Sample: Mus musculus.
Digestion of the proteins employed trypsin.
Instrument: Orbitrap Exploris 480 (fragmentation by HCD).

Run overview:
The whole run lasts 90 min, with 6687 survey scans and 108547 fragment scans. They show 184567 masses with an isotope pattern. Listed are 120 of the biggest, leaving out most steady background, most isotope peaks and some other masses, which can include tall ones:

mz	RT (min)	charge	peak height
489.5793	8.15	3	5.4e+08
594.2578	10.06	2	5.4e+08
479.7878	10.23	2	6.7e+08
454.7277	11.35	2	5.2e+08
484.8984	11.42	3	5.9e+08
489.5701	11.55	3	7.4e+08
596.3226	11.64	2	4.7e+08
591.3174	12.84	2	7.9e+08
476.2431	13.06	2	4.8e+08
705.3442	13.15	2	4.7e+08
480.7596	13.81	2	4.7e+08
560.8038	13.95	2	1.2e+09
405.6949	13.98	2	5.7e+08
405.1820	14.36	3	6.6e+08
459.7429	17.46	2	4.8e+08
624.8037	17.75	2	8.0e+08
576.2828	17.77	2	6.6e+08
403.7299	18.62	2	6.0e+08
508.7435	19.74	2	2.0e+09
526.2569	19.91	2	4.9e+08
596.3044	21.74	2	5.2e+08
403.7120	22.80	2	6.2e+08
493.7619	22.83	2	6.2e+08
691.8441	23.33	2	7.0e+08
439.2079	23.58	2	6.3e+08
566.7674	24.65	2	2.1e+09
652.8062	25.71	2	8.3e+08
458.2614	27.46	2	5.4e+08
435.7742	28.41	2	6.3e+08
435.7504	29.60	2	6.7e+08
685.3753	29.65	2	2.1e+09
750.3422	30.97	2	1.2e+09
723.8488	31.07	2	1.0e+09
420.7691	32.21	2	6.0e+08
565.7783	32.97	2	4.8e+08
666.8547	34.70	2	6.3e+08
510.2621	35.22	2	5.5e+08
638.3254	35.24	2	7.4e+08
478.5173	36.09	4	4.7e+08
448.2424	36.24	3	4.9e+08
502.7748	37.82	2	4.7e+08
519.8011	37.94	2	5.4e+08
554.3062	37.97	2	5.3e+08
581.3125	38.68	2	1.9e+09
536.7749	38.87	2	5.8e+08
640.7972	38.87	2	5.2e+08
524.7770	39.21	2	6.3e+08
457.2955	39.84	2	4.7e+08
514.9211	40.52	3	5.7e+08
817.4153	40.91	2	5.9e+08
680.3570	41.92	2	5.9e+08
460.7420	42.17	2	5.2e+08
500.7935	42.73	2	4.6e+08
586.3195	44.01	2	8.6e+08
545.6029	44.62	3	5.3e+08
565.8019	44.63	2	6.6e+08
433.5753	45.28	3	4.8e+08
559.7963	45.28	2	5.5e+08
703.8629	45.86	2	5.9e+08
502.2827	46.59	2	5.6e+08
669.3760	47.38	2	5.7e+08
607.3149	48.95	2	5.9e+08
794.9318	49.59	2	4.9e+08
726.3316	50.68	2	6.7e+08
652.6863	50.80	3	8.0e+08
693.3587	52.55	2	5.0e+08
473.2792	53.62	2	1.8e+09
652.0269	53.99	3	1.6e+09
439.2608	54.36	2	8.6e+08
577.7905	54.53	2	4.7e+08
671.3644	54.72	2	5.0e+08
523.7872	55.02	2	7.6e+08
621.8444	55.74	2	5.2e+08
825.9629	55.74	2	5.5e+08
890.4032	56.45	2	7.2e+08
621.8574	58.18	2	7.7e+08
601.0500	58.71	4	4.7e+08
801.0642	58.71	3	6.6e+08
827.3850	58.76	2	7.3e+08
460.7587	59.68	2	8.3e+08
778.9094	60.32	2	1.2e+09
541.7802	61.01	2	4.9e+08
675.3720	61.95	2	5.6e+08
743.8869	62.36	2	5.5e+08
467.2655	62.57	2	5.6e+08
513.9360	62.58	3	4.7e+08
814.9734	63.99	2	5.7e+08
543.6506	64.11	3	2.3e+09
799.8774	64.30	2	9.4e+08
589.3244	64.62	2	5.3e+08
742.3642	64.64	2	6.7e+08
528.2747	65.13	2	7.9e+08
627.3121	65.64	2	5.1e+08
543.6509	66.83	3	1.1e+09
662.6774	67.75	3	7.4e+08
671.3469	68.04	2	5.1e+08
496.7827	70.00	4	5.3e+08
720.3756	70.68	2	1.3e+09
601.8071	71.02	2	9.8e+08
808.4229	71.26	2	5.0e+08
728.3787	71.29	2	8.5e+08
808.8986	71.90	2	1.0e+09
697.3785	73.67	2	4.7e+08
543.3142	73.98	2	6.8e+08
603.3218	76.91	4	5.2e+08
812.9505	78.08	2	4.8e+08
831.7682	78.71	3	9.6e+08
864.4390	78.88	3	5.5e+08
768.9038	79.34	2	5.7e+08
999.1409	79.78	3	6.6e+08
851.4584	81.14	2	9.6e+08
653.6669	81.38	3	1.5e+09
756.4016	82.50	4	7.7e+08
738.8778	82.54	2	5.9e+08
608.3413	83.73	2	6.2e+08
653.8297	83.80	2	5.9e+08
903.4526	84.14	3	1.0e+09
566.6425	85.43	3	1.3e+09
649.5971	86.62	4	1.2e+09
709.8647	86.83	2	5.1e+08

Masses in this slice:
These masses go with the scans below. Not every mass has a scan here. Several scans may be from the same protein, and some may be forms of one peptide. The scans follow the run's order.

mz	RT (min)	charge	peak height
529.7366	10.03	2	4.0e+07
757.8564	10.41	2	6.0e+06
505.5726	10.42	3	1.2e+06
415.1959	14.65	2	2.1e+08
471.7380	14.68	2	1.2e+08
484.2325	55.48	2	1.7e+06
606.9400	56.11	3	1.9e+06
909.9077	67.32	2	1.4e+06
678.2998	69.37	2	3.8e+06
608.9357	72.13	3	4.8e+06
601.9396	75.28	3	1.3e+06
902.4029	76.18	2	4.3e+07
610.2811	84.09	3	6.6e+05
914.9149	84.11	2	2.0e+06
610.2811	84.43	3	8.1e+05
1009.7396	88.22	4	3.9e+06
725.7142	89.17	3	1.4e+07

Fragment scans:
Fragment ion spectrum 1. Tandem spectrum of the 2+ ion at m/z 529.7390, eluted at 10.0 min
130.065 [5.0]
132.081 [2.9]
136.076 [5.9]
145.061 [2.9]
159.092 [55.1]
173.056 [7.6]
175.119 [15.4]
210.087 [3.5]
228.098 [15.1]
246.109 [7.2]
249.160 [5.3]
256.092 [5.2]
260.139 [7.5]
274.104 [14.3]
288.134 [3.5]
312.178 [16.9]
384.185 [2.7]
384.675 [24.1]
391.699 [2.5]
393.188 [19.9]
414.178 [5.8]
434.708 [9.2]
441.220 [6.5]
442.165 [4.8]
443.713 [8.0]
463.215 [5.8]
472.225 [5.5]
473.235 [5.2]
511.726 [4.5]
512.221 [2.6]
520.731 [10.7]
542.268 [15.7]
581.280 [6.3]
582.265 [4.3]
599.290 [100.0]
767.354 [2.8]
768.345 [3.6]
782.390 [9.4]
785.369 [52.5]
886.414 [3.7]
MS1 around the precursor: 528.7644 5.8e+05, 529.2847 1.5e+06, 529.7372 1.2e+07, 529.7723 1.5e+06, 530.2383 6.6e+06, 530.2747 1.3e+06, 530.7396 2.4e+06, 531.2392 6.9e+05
Best hit: DGTWGTEHR
Probability correct: 0.99
From: Galectin-1 (Lgals1, P16045)
Interpreted peaks: y5 599.290 | immonium W 159.092 | y6 785.369 | y6-NH3^2+ 384.675 | y6^2+ 393.188 | y2 312.178 | y4 542.268 | y1 175.119 | b3 274.104 | precursor-H2O^2+ 520.731 | y7-H2O^2+ 434.708 | y7^2+ 443.713 | b2 173.056 | int. TW-CO 260.139 | a3 246.109 | y3 441.220 | y5-H2O 581.280 | y8-H2O^2+ 463.215 | y8^2+ 472.225 | b3-H2O 256.092 | y5-NH3 582.265 | y7 886.414 | y6-NH3 768.345 | int. TW 288.134 | a2 145.061 | y6-H2O 767.354 | y6-H2O^2+ 384.185

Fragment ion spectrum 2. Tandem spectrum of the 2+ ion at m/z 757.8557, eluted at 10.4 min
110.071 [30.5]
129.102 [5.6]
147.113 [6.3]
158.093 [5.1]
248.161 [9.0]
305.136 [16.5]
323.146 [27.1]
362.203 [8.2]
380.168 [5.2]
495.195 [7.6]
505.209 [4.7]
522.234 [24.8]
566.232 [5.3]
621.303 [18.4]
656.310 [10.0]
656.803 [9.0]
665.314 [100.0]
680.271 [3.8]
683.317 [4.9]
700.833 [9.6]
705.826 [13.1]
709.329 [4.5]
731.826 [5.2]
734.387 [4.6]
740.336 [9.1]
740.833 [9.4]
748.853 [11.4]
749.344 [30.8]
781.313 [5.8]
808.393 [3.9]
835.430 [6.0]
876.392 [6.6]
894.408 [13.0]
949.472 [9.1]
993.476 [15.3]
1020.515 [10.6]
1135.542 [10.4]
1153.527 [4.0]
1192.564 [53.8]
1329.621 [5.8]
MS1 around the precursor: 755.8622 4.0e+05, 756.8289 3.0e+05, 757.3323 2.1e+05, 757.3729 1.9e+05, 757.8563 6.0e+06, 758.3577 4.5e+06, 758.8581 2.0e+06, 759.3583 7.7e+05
Best hit: NAHGDANTIVC(+57.02)NTK
Probability correct: 0.99
From: Galectin-1 (Lgals1, P16045)
Interpreted peaks: y12^2+ 665.314 | y11 1192.564 | precursor-NH3^2+ 749.344 | immonium H 110.071 | b3 323.146 | y4 522.234 | y5 621.303 | b3-H2O 305.136 | b10 993.476 | b9 894.408 | precursor-H2O^2+ 748.853 | y9 1020.515 | y10 1135.542 | y12-H2O^2+ 656.310 | y13^2+ 700.833 | y8 949.472 | y2 248.161 | y12-NH3^2+ 656.803 | y3 362.203 | b5 495.195 | b9-H2O 876.392 | y1 147.113 | y7 835.430 | y12 1329.621 | y1-H2O 129.102 | b6 566.232 | b4 380.168 | a2 158.093 | y4-NH3 505.209 | y6 734.387 | b7 680.271

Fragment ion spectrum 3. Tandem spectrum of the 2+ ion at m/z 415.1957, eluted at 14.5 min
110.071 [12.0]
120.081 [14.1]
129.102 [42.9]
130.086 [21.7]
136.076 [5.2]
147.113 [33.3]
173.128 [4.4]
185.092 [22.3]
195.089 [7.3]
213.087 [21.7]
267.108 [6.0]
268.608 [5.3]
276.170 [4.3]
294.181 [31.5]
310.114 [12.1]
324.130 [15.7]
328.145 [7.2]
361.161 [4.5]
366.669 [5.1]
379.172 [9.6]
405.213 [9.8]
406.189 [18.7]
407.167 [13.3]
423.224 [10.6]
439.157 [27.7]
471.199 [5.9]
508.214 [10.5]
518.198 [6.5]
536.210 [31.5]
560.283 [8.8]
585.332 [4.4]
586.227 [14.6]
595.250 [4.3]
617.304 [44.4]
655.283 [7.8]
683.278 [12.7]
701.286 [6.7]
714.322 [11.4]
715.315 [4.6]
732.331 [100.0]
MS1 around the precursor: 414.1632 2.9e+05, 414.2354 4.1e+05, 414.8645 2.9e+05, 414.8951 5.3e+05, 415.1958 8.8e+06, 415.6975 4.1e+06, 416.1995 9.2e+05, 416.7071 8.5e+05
Best hit: PDGHEFK
Probability correct: 0.99
From: Galectin-1 (Lgals1, P16045)
Interpreted peaks: y6 732.331 | y5 617.304 | y1-H2O 129.102 | y1 147.113 | y2 294.181 | b5 536.210 | int. DGHE 439.157 | a2 185.092 | b2 213.087 | y1-NH3 130.086 | precursor-H2O^2+ 406.189 | int. GHE 324.130 | immonium F 120.081 | b4 407.167 | b6 683.278 | int. DGH 310.114 | immonium H 110.071 | y6-H2O 714.322 | y3 423.224 | a5 508.214 | y3-H2O 405.213 | a4 379.172 | y4 560.283 | a6 655.283 | int. GH 195.089 | b5-H2O 518.198 | int. HE 267.108 | int. GHEF 471.199 | b5^2+ 268.608 | y6^2+ 366.669 | y2-H2O 276.170

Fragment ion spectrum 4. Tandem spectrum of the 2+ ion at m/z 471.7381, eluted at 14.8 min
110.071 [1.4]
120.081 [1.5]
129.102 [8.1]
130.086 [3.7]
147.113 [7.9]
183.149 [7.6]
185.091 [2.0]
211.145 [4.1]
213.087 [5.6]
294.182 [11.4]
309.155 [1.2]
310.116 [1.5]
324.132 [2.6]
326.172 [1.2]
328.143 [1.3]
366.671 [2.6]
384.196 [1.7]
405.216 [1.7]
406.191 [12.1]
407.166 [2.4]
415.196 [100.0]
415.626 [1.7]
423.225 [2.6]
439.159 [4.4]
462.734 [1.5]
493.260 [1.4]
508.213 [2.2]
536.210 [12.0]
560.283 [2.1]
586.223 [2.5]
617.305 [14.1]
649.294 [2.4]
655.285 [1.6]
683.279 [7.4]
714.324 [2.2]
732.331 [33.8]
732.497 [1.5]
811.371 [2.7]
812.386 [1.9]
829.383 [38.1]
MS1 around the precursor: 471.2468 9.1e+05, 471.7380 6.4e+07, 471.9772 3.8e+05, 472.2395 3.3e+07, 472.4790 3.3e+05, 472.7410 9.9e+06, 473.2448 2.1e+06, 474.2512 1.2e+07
Against scan 3, the neutral mass is about 113.08 Da heavier. Shared peaks include that scan's y1, y2, y3, y4, y5, y6 and y6^2+. Shifted by that mass: scan 3's b2 to 326.172 (b3 here), b5 to 649.294 (b6 here).
Best hit: LPDGHEFK
Probability correct: 0.99
From: Galectin-1 (Lgals1, P16045)
Interpreted peaks: y7^2+ 415.196 | y7 829.383 | y6 732.331 | y5 617.305 | int. PDGHE 536.210 | y2 294.182 | y1-H2O 129.102 | y1 147.113 | a2 183.149 | int. PDGHEF 683.279 | int. PD 213.087 | int. DGHE 439.159 | b2 211.145 | y1-NH3 130.086 | y7-H2O 811.371 | int. GHE 324.132 | y3 423.225 | y6^2+ 366.671 | b6 649.294 | int. PDGH 407.166 | y6-H2O 714.324 | y4 560.283 | int. PD-CO 185.091 | y3-H2O 405.216 | immonium F 120.081 | int. DGH 310.116 | precursor-H2O^2+ 462.734 | immonium H 110.071 | y5^2+ 309.155 | b3 326.172

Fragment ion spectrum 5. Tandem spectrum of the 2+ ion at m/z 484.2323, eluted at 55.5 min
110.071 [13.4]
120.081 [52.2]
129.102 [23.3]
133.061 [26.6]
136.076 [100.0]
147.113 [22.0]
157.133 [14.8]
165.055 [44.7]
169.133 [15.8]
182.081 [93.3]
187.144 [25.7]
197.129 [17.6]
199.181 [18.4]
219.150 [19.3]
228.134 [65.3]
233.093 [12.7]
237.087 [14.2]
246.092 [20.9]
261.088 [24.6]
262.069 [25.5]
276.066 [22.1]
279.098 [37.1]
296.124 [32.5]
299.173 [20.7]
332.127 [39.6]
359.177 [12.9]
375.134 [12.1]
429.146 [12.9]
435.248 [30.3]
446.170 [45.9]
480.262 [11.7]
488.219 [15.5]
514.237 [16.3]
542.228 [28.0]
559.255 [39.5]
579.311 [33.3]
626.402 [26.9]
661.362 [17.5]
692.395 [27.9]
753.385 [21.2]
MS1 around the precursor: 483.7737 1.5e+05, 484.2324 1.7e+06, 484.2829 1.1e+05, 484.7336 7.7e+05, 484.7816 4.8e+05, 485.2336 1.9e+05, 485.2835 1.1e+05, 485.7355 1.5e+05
Best hit: LNMEAINY
Probability correct: 0.99
From: Galectin-1 (Lgals1, P16045)
Interpreted peaks: immonium Y 136.076 | y1 182.081 | b2 228.134 | int. NMEA 446.170 | int. MEA 332.127 | b5 559.255 | y2-NH3 279.098 | y2 296.124 | b5-NH3 542.228 | int. AIN 299.173 | b4 488.219 | b3 359.177 | int. NME 375.134

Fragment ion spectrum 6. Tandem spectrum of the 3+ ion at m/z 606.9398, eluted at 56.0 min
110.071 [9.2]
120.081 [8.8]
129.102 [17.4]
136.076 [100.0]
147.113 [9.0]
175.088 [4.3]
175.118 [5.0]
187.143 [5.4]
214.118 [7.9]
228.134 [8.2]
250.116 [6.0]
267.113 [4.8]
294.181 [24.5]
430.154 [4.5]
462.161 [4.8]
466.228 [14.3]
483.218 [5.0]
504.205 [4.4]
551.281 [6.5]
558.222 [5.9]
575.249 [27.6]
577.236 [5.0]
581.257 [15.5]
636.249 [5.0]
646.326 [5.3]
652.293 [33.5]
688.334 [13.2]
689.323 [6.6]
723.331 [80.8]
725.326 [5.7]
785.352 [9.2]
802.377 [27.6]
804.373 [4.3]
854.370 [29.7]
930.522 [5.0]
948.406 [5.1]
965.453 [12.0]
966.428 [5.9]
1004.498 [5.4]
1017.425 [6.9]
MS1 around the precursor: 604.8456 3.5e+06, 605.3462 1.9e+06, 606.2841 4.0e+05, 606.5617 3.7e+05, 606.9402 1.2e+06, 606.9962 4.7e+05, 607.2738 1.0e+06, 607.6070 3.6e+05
Best hit: LNM(+15.99)EAINYMAADGDFK
Probability correct: 0.99
From: Galectin-1 (Lgals1, P16045)
Interpreted peaks: immonium Y 136.076 | y7 723.331 | y6 652.293 | y8 854.370 | b5 575.249 | b7 802.377 | y2 294.181 | y1-H2O 129.102 | y5 581.257 | y4 466.228 | b6 688.334 | b7-NH3 785.352 | y1 147.113 | immonium F 120.081 | b2 228.134 | b5-NH3 558.222 | b8-NH3 948.406

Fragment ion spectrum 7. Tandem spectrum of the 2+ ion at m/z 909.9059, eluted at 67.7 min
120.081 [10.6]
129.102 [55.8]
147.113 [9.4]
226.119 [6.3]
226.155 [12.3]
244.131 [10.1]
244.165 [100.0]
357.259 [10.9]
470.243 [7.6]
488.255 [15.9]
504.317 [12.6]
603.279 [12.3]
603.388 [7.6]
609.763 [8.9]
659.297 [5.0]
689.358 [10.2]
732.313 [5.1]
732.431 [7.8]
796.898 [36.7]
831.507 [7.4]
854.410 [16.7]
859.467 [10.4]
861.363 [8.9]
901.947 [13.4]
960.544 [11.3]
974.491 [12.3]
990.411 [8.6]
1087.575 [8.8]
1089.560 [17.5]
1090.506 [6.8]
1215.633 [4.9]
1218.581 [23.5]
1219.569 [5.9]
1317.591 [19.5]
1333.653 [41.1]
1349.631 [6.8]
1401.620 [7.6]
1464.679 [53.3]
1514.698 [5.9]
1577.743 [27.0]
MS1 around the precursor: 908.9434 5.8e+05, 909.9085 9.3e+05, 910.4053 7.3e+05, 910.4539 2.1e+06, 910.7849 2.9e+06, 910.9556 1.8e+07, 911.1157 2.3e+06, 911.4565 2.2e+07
Best hit: LNMEAINYM(+15.99)AADGDFK
Probability correct: 0.35
Competing matches: LNM(+15.99)EAINYMAADGDFK - 0.25; KEEGSFQSC(+57.02)SFC(+57.02)KPK - 0.15
From: Galectin-1 (Lgals1, P16045), if the peptide is right
Interpreted peaks (first sequence): y1-H2O 129.102 | immonium F 120.081 | y1 147.113

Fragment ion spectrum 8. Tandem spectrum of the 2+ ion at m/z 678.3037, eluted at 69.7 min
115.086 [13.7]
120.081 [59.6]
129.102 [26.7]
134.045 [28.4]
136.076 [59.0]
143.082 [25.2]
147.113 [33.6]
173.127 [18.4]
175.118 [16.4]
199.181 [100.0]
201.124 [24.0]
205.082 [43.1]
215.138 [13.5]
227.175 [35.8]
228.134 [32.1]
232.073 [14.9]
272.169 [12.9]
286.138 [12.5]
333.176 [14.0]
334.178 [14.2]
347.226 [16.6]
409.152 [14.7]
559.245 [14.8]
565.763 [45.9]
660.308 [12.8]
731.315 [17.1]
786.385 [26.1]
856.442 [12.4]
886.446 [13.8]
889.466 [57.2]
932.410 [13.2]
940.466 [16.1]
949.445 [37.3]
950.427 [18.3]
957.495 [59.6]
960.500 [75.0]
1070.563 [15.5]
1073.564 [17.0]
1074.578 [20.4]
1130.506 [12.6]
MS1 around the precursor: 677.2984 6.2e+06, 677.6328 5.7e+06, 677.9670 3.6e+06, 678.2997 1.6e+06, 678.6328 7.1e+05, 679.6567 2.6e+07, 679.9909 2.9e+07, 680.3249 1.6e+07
Best hit: LNMEAINYMAAD
Probability correct: 0.99
From: Galectin-1 (Lgals1, P16045)
Interpreted peaks: immonium Y 136.076 | y2 205.082 | b8 949.445 | b2 228.134 | y1 134.045 | b7 786.385 | int. NYM 409.152 | b8-NH3 932.410

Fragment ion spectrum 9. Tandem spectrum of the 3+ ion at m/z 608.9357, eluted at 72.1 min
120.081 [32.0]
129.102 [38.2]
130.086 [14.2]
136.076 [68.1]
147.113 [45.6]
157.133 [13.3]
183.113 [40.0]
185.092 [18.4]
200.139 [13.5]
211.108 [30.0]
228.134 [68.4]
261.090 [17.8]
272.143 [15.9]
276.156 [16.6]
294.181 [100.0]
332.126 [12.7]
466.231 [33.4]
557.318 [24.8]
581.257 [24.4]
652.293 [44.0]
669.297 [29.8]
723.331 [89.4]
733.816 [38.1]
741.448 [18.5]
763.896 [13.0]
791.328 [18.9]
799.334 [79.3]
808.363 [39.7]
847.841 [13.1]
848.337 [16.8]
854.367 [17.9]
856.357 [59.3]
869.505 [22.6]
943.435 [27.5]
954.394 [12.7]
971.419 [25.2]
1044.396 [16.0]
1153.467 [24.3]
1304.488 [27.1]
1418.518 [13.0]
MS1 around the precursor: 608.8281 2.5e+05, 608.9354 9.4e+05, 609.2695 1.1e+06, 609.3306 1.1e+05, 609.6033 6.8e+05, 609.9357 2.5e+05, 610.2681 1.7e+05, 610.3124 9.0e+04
Best hit: unidentified

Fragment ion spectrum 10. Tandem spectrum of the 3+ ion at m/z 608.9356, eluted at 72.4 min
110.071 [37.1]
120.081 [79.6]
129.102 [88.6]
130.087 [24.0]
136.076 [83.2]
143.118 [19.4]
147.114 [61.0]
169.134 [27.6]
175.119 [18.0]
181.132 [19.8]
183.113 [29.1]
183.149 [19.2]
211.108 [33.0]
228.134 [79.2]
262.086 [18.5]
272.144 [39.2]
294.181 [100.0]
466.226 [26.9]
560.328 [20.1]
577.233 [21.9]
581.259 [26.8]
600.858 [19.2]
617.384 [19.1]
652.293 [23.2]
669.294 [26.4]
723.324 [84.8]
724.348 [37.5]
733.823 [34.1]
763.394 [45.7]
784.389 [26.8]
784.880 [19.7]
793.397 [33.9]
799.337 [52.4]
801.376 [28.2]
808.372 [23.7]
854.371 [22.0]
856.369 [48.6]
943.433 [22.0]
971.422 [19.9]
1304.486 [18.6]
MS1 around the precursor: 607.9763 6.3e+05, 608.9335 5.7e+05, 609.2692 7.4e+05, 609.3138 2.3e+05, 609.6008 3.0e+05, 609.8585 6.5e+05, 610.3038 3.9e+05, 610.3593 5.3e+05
Best hit: no reliable match

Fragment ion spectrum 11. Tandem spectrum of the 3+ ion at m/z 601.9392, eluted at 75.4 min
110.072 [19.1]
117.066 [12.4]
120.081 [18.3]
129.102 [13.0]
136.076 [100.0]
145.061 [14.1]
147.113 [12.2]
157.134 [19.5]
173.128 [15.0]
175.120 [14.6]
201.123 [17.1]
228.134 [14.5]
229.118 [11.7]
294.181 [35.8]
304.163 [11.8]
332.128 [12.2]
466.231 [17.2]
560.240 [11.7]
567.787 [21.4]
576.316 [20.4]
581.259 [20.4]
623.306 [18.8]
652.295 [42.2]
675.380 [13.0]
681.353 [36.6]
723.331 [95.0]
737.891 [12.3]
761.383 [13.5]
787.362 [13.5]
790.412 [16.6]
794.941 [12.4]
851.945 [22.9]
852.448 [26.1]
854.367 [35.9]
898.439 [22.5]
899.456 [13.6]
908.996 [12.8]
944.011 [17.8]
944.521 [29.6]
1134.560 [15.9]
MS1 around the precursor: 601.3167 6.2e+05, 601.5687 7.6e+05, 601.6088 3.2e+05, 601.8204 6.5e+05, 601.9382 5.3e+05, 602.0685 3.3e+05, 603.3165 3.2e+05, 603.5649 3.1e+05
Against scan 6, the neutral mass is about 15.00 Da lighter. The peaks in common include that scan's y1, y2, y4, y5, y6, y7 and y8. Moved by the same mass: that scan's b5 to 560.240, b7 to 787.362.
Best hit: LN(+0.98)MEAINYMAADGDFK
Probability correct: 0.95
From: Galectin-1 (Lgals1, P16045)
Interpreted peaks: immonium Y 136.076 | y7 723.331 | y6 652.295 | y8 854.367 | y2 294.181 | y5 581.259 | immonium F 120.081 | y4 466.231 | a2 201.123 | int. IN 228.134 | b7 787.362 | y1-H2O 129.102 | int. MEA 332.128 | y1 147.113 | b5 560.240 | b2 229.118

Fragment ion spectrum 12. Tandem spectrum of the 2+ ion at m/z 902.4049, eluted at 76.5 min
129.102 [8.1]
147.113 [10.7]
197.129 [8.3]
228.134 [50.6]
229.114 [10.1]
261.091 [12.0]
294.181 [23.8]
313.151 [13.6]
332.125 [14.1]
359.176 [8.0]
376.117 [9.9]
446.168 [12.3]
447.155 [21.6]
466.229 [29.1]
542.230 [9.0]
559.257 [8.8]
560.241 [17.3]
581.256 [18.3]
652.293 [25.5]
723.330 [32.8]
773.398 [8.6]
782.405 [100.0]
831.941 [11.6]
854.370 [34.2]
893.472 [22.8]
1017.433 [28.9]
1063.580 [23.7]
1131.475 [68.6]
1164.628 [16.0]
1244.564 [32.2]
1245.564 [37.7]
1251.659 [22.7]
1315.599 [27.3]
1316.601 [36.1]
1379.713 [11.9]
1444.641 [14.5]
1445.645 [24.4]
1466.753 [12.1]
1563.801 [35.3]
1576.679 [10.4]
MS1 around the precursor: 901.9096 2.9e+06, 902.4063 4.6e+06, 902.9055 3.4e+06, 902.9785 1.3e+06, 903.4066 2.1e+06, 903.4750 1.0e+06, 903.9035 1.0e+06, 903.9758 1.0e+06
Best hit: LNMEAINYMAADGDFK with an M+1 precursor
Probability correct: 0.70
From: Galectin-1 (Lgals1, P16045), if the peptide is right
Interpreted peaks: y10 1131.475 | b2 228.134 | y11 M+1 1245.564 | y12 M+1 1316.601 | y8 854.370 | y7 723.330 | y11 1244.564 | y4 466.229 | y9 1017.433 | y12 1315.599 | y6 652.293 | y13 M+1 1445.645 | y2 294.181 | y5 581.256 | y13 1444.641 | int. MEA 332.125 | int. NMEA 446.168 | int. ME 261.091 | y1 147.113 | b5-NH3 542.230 | b5 559.257 | y1-H2O 129.102 | b3 359.176

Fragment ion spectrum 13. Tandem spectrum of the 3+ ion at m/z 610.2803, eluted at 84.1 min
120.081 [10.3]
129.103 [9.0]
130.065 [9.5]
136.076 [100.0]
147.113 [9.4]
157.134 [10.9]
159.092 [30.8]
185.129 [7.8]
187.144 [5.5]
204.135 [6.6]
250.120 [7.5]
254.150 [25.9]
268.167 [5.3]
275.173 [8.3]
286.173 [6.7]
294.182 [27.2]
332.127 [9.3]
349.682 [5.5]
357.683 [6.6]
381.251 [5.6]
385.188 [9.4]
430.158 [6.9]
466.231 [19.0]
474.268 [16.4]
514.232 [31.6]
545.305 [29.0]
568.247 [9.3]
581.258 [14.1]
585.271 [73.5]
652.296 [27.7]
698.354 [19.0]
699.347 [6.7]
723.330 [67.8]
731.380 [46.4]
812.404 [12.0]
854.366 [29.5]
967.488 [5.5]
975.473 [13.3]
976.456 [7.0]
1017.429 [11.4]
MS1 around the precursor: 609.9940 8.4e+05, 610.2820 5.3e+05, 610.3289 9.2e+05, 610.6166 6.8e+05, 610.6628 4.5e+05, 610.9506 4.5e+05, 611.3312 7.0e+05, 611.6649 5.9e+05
Relative to scan 6, the neutral mass is about 10.02 Da heavier. The peaks in common include scan 6's y1, y2, y4, y5, y6, y7 and y8. Moved by the same mass: that scan's b5 to 585.271, b6 to 698.354, b7 to 812.404.
Best hit: (+26.02)-LNMEAINYMAADGDFK
Probability correct: 0.90
From: Galectin-1 (Lgals1, P16045)
Interpreted peaks: immonium Y 136.076 | b5 585.271 | y7 723.330 | b4 514.232 | y8 854.366 | y6 652.296 | y2 294.182 | b2 254.150 | b6 698.354 | y4 466.231 | y5 581.258 | b8 975.473 | b7 812.404 | y9 1017.429 | int. AI-CO 157.134 | immonium F 120.081 | y1 147.113 | b3 385.188 | b5-NH3 568.247 | int. MEA 332.127 | y1-H2O 129.103 | int. AI 185.129

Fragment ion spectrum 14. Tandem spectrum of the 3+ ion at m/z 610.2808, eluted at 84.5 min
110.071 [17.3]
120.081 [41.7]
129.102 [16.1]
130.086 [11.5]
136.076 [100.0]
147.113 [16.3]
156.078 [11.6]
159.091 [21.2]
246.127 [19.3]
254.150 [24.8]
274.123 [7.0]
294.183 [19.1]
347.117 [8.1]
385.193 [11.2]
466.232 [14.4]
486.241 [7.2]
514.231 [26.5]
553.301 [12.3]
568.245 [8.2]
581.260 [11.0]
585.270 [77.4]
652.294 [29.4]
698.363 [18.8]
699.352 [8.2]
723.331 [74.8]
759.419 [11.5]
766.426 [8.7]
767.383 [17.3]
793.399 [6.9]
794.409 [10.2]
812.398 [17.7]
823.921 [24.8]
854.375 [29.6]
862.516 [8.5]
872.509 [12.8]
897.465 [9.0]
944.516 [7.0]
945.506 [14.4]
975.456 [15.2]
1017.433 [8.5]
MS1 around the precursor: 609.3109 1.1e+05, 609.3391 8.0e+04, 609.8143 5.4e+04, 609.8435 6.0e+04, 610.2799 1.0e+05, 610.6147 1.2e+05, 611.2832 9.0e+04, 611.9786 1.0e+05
The same precursor as scan 13 and at about the same time. Shared peaks include that scan's y1, y2, y4, y5, y6, y7, y8 and y9.
Best hit: (+26.02)-LNMEAINYMAADGDFK
Probability correct: 0.90
From: Galectin-1 (Lgals1, P16045)
Interpreted peaks: immonium Y 136.076 | b5 585.270 | y7 723.331 | immonium F 120.081 | y8 854.375 | y6 652.294 | b4 514.231 | b2 254.150 | y2 294.183 | b6 698.363 | b7 812.398 | y1 147.113 | y1-H2O 129.102 | b8 975.456 | y4 466.232 | y1-NH3 130.086 | b3 385.193 | y5 581.260 | y9 1017.433 | b5-NH3 568.245 | a4 486.241 | int. MAA 274.123

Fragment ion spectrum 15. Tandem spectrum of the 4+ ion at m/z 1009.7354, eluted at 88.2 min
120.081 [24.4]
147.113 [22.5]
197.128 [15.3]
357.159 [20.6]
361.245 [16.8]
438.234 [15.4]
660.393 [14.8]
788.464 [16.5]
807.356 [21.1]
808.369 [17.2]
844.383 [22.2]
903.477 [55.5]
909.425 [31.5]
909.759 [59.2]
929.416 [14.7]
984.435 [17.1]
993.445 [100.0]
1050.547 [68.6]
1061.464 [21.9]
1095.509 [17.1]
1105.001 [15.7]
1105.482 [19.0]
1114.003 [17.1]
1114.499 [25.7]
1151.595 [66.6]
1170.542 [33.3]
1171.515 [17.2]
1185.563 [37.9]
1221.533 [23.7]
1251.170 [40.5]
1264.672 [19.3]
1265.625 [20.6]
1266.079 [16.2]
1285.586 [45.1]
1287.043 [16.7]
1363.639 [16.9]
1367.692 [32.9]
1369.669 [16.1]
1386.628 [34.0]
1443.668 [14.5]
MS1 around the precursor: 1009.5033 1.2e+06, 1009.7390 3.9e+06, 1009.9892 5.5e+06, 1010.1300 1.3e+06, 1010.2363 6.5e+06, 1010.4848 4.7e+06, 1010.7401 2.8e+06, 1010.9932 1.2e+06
Best hit: EDGTWGTEHREPAFPFQPGSITEVCITFDQADLTIK
Probability correct: 0.90
From: Galectin-1 (Lgals1, P16045)
Interpreted peaks: b17^2+ 993.445 | y9 1050.547 | y10 1151.595 | y8 903.477 | b23^2+ 1285.586 | b25^2+ 1386.628 | b21^2+ 1170.542 | y12 1367.692 | b20^2+ M+1 1114.499 | immonium F 120.081 | y1 147.113 | b14^2+ 807.356 | y11 1264.672 | b20-NH3^2+ 1105.482 | b20^2+ 1114.003 | b17-H2O^2+ 984.435 | y3 361.245 | b20-H2O^2+ 1105.001 | y6 660.393 | b16^2+ 929.416

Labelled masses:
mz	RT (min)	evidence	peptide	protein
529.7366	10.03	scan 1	DGTWGTEHR	Lgals1
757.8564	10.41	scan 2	NAHGDANTIVC(+57.02)NTK	Lgals1
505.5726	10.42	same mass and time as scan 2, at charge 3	NAHGDANTIVC(+57.02)NTK	Lgals1
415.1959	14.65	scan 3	PDGHEFK	Lgals1
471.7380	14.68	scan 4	LPDGHEFK	Lgals1
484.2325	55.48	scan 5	LNMEAINY	Lgals1
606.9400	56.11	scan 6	LNM(+15.99)EAINYMAADGDFK	Lgals1
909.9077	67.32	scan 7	LNMEAINYM(+15.99)AADGDFK (only a guess)	Lgals1, if the peptide is right
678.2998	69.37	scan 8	LNMEAINYMAAD	Lgals1
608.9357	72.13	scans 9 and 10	unlabelled	-
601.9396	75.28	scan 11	LN(+0.98)MEAINYMAADGDFK	Lgals1
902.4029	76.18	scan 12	LNMEAINYMAADGDFK with an M+1 precursor (uncertain)	Lgals1, if the peptide is right
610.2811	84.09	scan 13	(+26.02)-LNMEAINYMAADGDFK	Lgals1
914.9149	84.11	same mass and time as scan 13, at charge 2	(+26.02)-LNMEAINYMAADGDFK	Lgals1
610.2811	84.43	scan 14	(+26.02)-LNMEAINYMAADGDFK	Lgals1
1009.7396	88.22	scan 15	EDGTWGTEHREPAFPFQPGSITEVCITFDQADLTIK	Lgals1
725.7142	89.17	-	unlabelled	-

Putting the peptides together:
- Scans 1, 2, 3, 4, 5, 6, 8, 11, 13, 14 and 15: 8 peptides of Galectin-1 (Lgals1, P16045). These scans cover residues 51-108 and 113-128 of its 135 residues. Scans 7 and 12 may belong here too.